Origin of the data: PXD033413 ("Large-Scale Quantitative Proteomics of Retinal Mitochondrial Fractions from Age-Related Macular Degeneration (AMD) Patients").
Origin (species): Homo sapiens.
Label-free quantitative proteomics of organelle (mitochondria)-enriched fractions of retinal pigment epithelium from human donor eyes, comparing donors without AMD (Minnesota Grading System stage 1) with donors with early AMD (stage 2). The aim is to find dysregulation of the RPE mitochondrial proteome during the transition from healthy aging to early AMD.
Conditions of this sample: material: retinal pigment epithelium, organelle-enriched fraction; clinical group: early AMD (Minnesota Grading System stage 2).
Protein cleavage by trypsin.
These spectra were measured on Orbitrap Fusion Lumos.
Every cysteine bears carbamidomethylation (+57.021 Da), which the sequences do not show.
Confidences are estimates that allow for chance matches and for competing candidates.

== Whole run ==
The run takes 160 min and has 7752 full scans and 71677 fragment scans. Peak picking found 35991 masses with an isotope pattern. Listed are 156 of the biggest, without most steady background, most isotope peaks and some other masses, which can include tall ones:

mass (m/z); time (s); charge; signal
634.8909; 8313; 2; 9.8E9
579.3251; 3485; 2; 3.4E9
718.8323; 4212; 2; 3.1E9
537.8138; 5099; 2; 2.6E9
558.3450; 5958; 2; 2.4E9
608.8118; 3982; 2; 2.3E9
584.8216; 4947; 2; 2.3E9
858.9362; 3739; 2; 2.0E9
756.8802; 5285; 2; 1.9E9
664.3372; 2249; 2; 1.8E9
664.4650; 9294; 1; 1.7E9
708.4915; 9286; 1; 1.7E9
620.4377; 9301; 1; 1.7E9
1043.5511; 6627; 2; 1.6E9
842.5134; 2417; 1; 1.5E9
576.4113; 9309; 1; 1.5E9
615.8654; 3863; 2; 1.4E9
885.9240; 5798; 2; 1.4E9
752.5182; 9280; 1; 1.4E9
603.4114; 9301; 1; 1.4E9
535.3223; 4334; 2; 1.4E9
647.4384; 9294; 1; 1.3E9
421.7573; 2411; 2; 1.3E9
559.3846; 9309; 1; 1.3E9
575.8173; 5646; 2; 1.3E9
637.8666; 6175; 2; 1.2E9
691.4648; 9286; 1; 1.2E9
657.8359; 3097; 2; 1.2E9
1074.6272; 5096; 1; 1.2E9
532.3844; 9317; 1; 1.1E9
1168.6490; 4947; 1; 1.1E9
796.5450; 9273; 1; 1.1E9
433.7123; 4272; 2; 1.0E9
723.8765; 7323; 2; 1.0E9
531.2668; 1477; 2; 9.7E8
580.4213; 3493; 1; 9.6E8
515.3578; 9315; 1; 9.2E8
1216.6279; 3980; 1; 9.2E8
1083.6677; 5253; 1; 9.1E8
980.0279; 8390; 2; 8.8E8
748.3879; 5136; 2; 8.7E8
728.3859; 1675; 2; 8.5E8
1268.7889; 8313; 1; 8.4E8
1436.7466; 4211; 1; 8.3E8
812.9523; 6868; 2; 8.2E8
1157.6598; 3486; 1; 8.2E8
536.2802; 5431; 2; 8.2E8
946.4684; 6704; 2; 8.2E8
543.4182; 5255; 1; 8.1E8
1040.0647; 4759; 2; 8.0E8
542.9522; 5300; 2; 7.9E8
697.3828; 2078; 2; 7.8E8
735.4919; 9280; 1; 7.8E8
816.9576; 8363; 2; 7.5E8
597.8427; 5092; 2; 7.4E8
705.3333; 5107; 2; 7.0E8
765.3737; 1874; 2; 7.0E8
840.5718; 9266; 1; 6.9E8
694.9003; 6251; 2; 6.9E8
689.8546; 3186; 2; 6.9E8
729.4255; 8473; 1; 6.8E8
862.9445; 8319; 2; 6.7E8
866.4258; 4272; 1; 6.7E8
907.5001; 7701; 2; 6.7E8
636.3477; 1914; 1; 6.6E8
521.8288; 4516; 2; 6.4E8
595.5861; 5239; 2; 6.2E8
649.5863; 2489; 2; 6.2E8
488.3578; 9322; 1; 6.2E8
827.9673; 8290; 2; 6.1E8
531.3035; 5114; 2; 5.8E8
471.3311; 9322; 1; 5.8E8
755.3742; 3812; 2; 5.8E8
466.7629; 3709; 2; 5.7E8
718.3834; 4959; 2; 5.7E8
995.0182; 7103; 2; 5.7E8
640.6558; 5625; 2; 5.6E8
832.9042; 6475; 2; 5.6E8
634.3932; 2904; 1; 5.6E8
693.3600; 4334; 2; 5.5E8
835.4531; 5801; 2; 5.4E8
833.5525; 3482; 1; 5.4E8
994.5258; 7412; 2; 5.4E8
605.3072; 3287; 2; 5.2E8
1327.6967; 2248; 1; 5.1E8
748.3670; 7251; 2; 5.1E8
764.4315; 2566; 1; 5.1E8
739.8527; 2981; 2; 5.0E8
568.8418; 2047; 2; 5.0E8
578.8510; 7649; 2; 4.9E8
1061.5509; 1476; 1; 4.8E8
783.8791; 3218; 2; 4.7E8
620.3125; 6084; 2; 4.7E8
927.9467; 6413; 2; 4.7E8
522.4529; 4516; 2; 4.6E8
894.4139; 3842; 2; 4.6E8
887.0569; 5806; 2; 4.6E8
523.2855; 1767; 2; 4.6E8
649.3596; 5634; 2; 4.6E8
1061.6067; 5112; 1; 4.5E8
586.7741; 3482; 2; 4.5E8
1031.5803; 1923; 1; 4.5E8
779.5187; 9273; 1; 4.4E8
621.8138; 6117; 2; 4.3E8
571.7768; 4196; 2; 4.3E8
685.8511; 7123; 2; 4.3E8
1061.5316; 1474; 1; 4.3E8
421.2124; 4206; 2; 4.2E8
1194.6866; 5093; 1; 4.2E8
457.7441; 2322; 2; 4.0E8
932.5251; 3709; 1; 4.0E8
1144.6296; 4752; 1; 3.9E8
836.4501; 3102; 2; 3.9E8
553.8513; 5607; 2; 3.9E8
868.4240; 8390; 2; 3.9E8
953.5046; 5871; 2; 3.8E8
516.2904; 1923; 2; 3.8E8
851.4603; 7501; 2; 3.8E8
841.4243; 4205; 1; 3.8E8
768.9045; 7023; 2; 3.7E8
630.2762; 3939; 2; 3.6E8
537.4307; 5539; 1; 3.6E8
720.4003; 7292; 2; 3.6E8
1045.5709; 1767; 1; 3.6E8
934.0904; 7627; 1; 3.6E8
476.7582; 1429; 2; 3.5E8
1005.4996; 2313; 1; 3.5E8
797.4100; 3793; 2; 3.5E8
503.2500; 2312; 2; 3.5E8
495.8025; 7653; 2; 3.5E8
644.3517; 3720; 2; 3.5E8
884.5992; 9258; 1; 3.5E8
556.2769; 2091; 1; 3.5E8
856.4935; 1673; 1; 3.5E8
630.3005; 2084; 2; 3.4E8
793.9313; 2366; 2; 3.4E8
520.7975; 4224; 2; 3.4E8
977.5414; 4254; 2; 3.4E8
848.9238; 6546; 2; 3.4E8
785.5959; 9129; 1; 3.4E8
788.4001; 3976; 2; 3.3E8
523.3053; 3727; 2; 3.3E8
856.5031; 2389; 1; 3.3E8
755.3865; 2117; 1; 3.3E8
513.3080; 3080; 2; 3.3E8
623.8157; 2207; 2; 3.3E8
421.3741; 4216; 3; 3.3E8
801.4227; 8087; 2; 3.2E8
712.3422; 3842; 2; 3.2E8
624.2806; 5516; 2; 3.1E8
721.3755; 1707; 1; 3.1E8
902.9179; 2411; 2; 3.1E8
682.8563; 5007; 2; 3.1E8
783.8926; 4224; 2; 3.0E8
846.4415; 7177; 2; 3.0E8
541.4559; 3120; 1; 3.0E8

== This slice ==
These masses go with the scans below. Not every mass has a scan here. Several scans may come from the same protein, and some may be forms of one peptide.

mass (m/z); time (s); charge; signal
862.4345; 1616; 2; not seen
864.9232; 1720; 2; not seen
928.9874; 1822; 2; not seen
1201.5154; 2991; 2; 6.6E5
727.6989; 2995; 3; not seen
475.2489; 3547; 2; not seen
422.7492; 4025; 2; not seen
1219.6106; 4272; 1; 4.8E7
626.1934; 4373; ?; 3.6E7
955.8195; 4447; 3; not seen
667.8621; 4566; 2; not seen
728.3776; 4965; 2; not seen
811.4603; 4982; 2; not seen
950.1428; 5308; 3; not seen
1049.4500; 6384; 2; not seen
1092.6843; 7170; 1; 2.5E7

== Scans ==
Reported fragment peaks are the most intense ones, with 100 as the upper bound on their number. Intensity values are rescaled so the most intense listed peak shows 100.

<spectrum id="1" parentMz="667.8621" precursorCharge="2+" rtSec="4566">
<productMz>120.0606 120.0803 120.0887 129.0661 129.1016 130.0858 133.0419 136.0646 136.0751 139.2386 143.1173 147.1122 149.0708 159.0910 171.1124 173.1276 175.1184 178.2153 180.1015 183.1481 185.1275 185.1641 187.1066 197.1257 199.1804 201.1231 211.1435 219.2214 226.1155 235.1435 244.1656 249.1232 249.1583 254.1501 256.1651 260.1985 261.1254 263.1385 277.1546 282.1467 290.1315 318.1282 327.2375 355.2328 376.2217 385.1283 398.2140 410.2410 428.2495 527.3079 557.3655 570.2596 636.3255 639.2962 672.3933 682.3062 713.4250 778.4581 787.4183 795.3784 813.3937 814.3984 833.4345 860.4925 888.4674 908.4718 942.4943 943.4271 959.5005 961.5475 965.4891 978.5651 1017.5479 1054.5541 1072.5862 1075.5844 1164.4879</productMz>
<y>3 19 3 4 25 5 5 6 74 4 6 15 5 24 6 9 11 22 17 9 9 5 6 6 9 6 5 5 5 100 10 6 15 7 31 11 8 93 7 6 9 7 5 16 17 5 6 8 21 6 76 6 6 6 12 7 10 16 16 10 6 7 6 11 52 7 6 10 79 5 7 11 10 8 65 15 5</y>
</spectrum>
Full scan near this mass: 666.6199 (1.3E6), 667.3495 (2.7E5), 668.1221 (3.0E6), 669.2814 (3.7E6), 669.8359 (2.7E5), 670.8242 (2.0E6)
First choice: VYLATDDPSLLK
Estimated probability: 99%
From: Alpha-(1,6)-fucosyltransferase (FUT8, Q9BYC5)
Fragment matches: {"y1-18": 129.1016, "y1-17": 130.0858, "Imm-Y": 136.0751, "y1": 147.1122, "int. SL-28": 173.1276, "int. LA": 185.1275, "int. SL": 201.1231, "a2": 235.1435, "int. YL-28": 249.1583, "y2": 260.1985, "b2": 263.1385, "int. YL": 277.1546, "b3": 376.2217, "y5": 557.3655, "y6": 672.3933, "y7": 787.4183, "y8": 888.4674, "y9": 959.5005, "y10": 1072.5862}

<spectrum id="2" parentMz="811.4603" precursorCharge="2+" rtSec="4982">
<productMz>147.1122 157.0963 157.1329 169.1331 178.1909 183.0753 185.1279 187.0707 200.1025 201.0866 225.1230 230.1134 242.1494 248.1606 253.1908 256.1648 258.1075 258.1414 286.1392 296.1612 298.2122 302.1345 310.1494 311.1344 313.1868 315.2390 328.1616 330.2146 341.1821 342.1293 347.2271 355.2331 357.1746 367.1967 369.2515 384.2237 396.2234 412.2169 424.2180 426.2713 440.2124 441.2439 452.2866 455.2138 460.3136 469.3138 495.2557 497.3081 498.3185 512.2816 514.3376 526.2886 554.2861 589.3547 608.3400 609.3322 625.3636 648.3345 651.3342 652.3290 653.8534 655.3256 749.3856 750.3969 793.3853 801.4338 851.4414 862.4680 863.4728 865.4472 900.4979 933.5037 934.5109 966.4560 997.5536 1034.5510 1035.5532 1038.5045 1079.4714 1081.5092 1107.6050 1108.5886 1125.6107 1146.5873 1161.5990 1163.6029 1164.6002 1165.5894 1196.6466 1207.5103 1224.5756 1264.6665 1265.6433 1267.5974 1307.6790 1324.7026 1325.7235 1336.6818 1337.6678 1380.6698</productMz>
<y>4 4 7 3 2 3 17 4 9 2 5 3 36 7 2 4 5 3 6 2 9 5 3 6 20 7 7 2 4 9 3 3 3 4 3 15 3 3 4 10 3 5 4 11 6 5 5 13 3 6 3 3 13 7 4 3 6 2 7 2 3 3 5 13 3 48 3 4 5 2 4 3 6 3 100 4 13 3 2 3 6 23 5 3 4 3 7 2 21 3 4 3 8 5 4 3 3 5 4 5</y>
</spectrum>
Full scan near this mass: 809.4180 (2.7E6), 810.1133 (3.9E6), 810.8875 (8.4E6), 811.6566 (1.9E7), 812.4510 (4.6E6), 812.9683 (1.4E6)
First choice: LALQAQPVPDELVTK
Estimated probability: 99%
From: Ankyrin-1 (ANK1, P16157)
Fragment matches: {"y1": 147.1122, "a2": 157.1329, "b2": 185.1279, "int. QA": 200.1025, "int. LQ": 242.1494, "y2": 248.1606, "b3": 298.2122, "int. ALQ": 313.1868, "int. QAQ": 328.1616, "int. PDE": 342.1293, "y3": 347.2271, "int. ALQA": 384.2237, "int. AQPV": 396.2234, "b4": 426.2713, "int. LQAQ": 441.2439, "int. PDEL": 455.2138, "y4": 460.3136, "a5": 469.3138, "b5": 497.3081, "y5": 589.3547, "b6-17": 608.3400, "b6": 625.3636, "int. PVPDEL": 651.3342, "y12-18^2": 653.8534, "int. PDELVT": 655.3256, "y7": 801.4338, "y8": 900.4979, "y9": 997.5536, "y10-18": 1107.6050, "y10-17": 1108.5886, "y10": 1125.6107, "y11": 1196.6466, "y12-17": 1307.6790, "y12": 1324.7026}
Probable second peptide in the scan: VGEATETALTCLVEK/2 at m/z 810.91, with b2 157.0963, b3 286.1392, b4 357.1746, y5 648.3345, y6 749.3856, y7 862.4680, y8 933.5037, y9 1034.5510

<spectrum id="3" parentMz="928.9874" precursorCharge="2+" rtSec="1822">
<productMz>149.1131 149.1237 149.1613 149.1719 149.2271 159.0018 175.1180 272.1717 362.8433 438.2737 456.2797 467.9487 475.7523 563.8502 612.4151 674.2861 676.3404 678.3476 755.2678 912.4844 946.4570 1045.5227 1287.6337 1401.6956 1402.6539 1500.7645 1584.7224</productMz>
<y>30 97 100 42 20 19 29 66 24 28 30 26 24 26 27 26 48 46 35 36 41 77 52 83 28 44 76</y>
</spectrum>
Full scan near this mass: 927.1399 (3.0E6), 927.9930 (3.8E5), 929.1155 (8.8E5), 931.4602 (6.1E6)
First choice: IDKVNEIVETNRPDSK
Estimated probability: 90%
From: 26S proteasome non-ATPase regulatory subunit 6 (PSMD6, Q15008)
Fragment matches: {"b4-18": 438.2737, "b4": 456.2797, "y8": 946.4570, "y9": 1045.5227, "y12": 1401.6956, "y13": 1500.7645}

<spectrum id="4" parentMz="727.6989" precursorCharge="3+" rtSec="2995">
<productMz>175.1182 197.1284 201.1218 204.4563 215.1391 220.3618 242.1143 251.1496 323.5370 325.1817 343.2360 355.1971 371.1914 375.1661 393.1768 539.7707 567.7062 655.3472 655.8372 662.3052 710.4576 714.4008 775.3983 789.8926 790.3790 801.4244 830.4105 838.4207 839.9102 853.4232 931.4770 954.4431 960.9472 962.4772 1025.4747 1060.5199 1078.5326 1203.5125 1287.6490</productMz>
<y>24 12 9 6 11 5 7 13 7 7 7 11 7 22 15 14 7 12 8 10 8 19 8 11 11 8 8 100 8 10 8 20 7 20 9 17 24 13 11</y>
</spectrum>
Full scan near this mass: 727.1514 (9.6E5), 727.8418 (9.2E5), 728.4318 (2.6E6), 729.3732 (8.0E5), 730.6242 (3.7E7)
First choice: AGYTIPPGHQVCVSPTVNQR
Estimated probability: 90%
From: Lanosterol 14-alpha demethylase (CYP51A1, Q16850)
Fragment matches: {"y1": 175.1182, "int. TI-18": 197.1284, "int. TV": 201.1218, "int. TI": 215.1391, "b4-18": 375.1661, "b4": 393.1768, "y14^2": 789.8926, "y7": 801.4244, "y15^2": 838.4207, "y9": 1060.5199, "y11": 1287.6490}

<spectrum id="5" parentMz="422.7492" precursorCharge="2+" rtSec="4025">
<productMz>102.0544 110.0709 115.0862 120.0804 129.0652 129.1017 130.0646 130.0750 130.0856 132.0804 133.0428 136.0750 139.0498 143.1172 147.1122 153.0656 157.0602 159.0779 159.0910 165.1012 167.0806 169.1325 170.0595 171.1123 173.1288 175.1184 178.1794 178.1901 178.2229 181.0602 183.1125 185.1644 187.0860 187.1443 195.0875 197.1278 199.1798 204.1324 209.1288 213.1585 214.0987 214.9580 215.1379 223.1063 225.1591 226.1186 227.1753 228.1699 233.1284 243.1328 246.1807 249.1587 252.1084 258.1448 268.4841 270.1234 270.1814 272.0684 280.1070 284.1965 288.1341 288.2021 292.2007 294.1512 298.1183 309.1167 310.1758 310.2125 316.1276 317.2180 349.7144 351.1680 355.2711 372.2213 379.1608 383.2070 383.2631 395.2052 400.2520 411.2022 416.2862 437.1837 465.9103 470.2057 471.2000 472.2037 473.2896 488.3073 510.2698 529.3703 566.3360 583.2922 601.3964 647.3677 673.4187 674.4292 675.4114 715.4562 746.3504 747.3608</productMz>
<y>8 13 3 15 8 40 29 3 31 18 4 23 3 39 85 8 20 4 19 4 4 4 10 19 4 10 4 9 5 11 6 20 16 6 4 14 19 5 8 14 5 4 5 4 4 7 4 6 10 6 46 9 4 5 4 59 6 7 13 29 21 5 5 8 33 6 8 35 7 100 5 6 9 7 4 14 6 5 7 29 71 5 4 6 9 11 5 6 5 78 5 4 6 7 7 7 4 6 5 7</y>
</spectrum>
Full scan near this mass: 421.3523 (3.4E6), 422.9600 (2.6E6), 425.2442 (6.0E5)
First choice: EWLVAVK
Estimated probability: 99%
From: Procollagen galactosyltransferase 1 (COLGALT1, Q8NBJ5)
Fragment matches: {"a1": 102.0544, "y1-18": 129.1017, "y1-17": 130.0856, "y1": 147.1122, "Imm-W": 159.0910, "y2-18": 228.1699, "y2": 246.1807, "int. VAV": 270.1814, "int. LVA": 284.1965, "a2": 288.1341, "b2-18": 298.1183, "b2": 316.1276, "y3": 317.2180, "y6-17^2": 349.7144, "int. LVAV": 383.2631, "b3-18": 411.2022, "y4": 416.2862, "b4-18": 510.2698, "y5": 529.3703, "y6": 715.4562}

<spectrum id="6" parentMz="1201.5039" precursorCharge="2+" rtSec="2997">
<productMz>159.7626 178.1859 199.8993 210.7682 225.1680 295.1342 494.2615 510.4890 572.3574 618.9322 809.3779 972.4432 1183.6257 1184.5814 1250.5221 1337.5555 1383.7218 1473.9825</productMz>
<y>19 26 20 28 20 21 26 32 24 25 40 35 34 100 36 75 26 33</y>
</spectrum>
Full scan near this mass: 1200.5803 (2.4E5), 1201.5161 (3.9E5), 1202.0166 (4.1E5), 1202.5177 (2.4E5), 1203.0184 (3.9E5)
First choice: YSIDDQSQQSYDYGGSGGPYSK
Estimated probability: 60%
From: Protein YIPF5 (YIPF5, Q969M3), if the peptide is right
Fragment matches: {"y4": 494.2615, "y9": 809.3779, "y10": 972.4432, "y12": 1250.5221, "y13": 1337.5555}

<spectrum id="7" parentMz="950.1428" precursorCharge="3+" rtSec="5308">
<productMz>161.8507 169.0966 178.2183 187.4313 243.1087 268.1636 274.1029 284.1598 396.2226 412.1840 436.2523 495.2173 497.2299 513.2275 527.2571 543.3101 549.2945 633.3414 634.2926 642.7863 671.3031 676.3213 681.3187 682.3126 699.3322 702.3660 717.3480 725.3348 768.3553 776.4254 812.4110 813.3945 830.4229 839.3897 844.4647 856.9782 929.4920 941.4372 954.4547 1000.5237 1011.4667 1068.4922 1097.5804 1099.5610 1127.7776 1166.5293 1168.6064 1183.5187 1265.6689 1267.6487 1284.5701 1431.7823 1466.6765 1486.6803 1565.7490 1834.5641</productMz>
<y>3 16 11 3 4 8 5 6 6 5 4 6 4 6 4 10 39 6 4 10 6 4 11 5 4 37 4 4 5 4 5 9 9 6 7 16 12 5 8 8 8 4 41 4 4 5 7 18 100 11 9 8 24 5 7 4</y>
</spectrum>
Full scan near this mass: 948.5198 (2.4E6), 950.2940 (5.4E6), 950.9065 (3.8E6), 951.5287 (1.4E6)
First choice: (pyro)-QKGDTPASATAGDTLSVPAPAVQPEESLK
Estimated probability: 99%
From: a variant or close relative of MICOS complex subunit MIC60 (IMMT, Q16891)
Fragment matches: {"int. PA": 169.0966, "int. VPA": 268.1636, "int. GDT": 274.1029, "int. SVP": 284.1598, "int. PAVQ": 396.2226, "b4": 412.1840, "int. PAPAV": 436.2523, "b5-18": 495.2173, "b11-18^2": 497.2299, "b5": 513.2275, "y10^2": 549.2945, "y12^2": 633.3414, "b14^2": 642.7863, "b7": 681.3187, "b15^2": 699.3322, "y6": 702.3660, "b8": 768.3553, "y7-18": 812.4110, "y7-17": 813.3945, "y7": 830.4229, "b9": 839.3897, "y8": 929.4920, "y9": 1000.5237, "b11": 1011.4667, "b12": 1068.4922, "y10": 1097.5804, "y11": 1168.6064, "b13": 1183.5187, "y12": 1265.6689, "b14": 1284.5701, "b16-18": 1466.6765, "b17-18": 1565.7490}

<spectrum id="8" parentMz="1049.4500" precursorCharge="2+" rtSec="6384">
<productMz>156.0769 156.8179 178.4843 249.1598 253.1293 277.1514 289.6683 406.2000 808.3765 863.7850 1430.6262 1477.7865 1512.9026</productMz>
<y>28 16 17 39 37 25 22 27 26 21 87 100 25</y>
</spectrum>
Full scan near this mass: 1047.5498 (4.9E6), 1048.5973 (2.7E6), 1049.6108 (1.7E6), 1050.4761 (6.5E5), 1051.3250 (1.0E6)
First choice: YIEYMCDMVAEEPITPH
Estimated probability: 85%
From: Cyclin-G-associated kinase (GAK, O14976)
Fragment matches: {"y1": 156.0769, "a2": 249.1598, "y2": 253.1293, "b2": 277.1514, "b3": 406.2000}

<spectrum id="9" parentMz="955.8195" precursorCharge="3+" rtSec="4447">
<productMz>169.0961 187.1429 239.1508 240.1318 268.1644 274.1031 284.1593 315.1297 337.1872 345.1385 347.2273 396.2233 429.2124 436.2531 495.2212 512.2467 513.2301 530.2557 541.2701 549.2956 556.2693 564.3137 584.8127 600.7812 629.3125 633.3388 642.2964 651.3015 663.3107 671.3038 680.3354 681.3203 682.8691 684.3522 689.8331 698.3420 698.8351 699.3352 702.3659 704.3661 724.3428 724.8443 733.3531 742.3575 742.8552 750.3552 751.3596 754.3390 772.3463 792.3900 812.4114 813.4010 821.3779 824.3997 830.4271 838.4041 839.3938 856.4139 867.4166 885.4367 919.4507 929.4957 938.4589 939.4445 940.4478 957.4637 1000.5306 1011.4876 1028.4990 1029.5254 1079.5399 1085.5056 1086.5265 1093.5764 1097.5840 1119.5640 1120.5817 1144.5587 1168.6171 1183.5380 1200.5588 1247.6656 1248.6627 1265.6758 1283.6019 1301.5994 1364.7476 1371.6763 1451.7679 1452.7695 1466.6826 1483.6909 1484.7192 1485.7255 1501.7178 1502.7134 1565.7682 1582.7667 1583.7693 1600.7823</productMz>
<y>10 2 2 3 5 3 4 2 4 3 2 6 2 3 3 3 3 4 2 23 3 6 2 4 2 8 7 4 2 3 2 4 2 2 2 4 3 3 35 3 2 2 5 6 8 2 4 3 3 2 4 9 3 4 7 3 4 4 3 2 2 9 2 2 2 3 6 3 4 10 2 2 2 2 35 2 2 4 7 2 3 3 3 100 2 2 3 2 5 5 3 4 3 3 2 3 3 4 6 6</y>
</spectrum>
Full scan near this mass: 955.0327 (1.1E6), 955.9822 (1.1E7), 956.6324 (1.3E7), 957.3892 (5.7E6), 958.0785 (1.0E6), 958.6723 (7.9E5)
Relative to scan 7, the neutral mass is about 17.03 Da heavier. Shared peaks include scan 7's y7, y8, y9, y10, y10^2, y11, y12 and y12^2. Shifted by that mass: scan 7's b4 to 429.2124, b5 to 530.2557, b7 to 698.3420, b9 to 856.4139, b11 to 1028.4990.
First choice: QKGDTPASATAGDTLSVPAPAVQPEESLK
Estimated probability: 99%
From: a variant or close relative of MICOS complex subunit MIC60 (IMMT, Q16891)
Fragment matches: {"int. PA": 169.0961, "b2-18": 239.1508, "b2-17": 240.1318, "int. VPA": 268.1644, "int. GDT": 274.1031, "int. SVP": 284.1593, "int. PAPA": 337.1872, "int. TAGD": 345.1385, "y3": 347.2273, "int. PAVQ": 396.2233, "b4": 429.2124, "int. PAPAV": 436.2531, "b5-18": 512.2467, "b5-17": 513.2301, "b5": 530.2557, "y10^2": 549.2956, "int. PAPAVQ": 564.3137, "y11^2": 584.8127, "b13^2": 600.7812, "y12^2": 633.3388, "b14-18^2": 642.2964, "b14^2": 651.3015, "b7-18": 680.3354, "b7-17": 681.3203, "y13^2": 682.8691, "y6-18": 684.3522, "b7": 698.3420, "b15-18^2": 698.8351, "b15-17^2": 699.3352, "y6": 702.3659, "b16-18^2": 742.3575, "b16-17^2": 742.8552, "b16^2": 751.3596, "b17-17^2": 792.3900, "y7-18": 812.4114, "y7-17": 813.4010, "y7": 830.4271, "b9-18": 838.4041, "b9-17": 839.3938, "b9": 856.4139, "y8": 929.4957, "b10-18": 939.4445, "b10-17": 940.4478, "b10": 957.4637, "y9": 1000.5306, "b11-17": 1011.4876, "b11": 1028.4990, "b12": 1085.5056, "y10": 1097.5840, "y11": 1168.6171, "b13-17": 1183.5380, "b13": 1200.5588, "y12-18": 1247.6656, "y12-17": 1248.6627, "y12": 1265.6758, "b14-18": 1283.6019, "b14": 1301.5994, "y13": 1364.7476, "y14": 1451.7679, "y14+i": 1452.7695, "b16-18": 1483.6909, "b16": 1501.7178, "b16+i": 1502.7134, "b17-18": 1582.7667, "b17-17": 1583.7693, "b17": 1600.7823}

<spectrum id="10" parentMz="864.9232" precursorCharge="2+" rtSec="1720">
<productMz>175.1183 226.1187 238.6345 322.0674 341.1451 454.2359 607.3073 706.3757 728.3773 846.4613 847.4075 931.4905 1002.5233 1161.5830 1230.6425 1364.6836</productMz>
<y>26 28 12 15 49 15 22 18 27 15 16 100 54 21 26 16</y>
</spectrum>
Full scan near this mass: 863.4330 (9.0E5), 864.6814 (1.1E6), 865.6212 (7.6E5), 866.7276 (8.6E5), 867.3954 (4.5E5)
First choice: DSAPQDLAPQVSAHHR
Estimated probability: 90%
From: TBC1 domain family member 10A (TBC1D10A, Q9BXI6)
Fragment matches: {"y1": 175.1183, "int. PQ": 226.1187, "int. PQD": 341.1451, "y5": 607.3073, "y6": 706.3757, "y13^2": 728.3773, "y8": 931.4905, "y9": 1002.5233, "y11": 1230.6425}

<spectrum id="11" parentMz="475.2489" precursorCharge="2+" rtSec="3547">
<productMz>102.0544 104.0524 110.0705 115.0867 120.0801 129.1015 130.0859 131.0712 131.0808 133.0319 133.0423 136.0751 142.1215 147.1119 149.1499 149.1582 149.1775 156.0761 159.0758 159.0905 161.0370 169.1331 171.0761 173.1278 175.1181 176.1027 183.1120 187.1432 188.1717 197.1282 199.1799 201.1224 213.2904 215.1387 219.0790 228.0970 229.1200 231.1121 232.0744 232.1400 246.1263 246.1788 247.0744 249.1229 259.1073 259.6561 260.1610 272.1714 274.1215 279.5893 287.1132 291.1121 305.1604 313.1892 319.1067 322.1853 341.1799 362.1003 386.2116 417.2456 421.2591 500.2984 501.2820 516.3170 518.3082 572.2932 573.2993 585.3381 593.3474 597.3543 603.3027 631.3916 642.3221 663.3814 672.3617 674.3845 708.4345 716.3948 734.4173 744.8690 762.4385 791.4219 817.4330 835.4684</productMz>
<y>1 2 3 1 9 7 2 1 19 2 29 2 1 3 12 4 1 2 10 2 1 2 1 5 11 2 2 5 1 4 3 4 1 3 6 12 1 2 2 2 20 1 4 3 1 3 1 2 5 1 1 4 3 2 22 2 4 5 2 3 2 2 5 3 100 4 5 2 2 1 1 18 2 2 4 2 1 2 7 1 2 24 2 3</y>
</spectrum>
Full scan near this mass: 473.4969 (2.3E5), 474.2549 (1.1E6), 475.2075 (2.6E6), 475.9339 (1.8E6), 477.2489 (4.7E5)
First choice: SACIPVFR
Estimated probability: 99%
From: Alpha-1,3/1,6-mannosyltransferase ALG2 (ALG2, Q9H553)
Fragment matches: {"Imm-F": 120.0801, "a2": 131.0808, "Imm-C(cam)": 133.0423, "b2": 159.0758, "int. PV-28": 169.1331, "y1": 175.1181, "int. PV": 197.1282, "int. AC": 232.0744, "int. CI-28": 246.1263, "y4^2": 259.6561, "int. CI": 274.1215, "a3": 291.1121, "y2-17": 305.1604, "b3": 319.1067, "y2": 322.1853, "y3": 421.2591, "y4-18": 500.2984, "y4-17": 501.2820, "y4": 518.3082, "y5": 631.3916, "y6": 791.4219}

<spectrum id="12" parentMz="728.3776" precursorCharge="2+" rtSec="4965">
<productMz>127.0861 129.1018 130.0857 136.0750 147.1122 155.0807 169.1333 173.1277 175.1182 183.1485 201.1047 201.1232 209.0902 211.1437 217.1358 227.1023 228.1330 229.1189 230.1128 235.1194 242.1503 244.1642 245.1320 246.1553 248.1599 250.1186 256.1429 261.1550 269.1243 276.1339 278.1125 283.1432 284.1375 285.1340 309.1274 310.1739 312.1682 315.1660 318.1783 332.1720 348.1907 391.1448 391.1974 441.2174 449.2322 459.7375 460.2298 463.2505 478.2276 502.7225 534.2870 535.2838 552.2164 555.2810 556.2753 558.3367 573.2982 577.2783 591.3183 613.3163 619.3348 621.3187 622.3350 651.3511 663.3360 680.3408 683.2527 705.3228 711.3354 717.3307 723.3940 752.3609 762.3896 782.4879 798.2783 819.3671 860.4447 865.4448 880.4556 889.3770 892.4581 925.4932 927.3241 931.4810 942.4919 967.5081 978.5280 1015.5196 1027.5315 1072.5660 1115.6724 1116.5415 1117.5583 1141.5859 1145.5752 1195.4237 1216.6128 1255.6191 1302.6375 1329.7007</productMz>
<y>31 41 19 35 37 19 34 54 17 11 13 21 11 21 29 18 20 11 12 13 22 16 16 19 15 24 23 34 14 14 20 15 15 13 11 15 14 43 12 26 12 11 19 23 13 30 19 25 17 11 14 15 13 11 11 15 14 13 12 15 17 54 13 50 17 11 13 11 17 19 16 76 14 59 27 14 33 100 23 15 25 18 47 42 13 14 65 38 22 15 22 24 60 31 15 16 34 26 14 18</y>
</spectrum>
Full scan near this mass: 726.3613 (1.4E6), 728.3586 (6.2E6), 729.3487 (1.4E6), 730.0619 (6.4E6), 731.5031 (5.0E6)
First choice: SLNYLLMSASQTK
Estimated probability: 99%
From: Zinc finger FYVE domain-containing protein 26 (ZFYVE26, Q68DK2)
Fragment matches: {"y1-18": 129.1018, "y1-17": 130.0857, "Imm-Y": 136.0750, "y1": 147.1122, "a2": 173.1277, "b2": 201.1232, "y2": 248.1599, "b3": 315.1660, "int. LNY": 391.1974, "y4": 463.2505, "b4": 478.2276, "y5": 534.2870, "b5-18": 573.2982, "b5": 591.3183, "y6": 621.3187, "y7": 752.3609, "y8": 865.4448, "y9": 978.5280, "y10": 1141.5859}

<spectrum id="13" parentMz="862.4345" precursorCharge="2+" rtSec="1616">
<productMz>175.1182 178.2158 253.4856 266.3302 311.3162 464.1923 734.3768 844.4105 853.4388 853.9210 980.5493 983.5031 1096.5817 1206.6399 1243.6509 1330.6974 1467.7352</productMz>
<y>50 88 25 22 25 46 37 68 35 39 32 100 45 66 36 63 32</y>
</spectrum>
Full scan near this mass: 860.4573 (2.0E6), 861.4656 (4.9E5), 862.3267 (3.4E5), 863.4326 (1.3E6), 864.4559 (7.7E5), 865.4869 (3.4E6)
First choice: QQHSFIGSTNNHVVR
Estimated probability: 90%
From: Plakophilin-4 (PKP4, Q99569)
Fragment matches: {"y1": 175.1182, "b4-17": 464.1923, "y13^2": 734.3768, "prec-18^2": 853.4388, "prec-17^2": 853.9210, "y9": 983.5031, "y10": 1096.5817, "y11": 1243.6509, "y12": 1330.6974, "y13": 1467.7352}

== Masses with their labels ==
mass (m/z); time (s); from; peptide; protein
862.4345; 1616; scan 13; QQHSFIGSTNNHVVR; PKP4
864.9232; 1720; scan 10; DSAPQDLAPQVSAHHR; TBC1D10A
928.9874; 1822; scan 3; IDKVNEIVETNRPDSK; PSMD6
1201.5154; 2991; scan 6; YSIDDQSQQSYDYGGSGGPYSK (uncertain); YIPF5, if the peptide is right
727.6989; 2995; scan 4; AGYTIPPGHQVCVSPTVNQR; CYP51A1
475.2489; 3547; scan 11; SACIPVFR; ALG2
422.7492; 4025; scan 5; EWLVAVK; COLGALT1
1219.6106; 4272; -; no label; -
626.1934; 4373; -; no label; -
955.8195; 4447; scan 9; QKGDTPASATAGDTLSVPAPAVQPEESLK; a variant or close relative of IMMT
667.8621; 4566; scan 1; VYLATDDPSLLK; FUT8
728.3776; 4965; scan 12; SLNYLLMSASQTK; ZFYVE26
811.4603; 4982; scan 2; LALQAQPVPDELVTK; ANK1
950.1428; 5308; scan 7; (pyro)-QKGDTPASATAGDTLSVPAPAVQPEESLK; a variant or close relative of IMMT
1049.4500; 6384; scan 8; YIEYMCDMVAEEPITPH; GAK
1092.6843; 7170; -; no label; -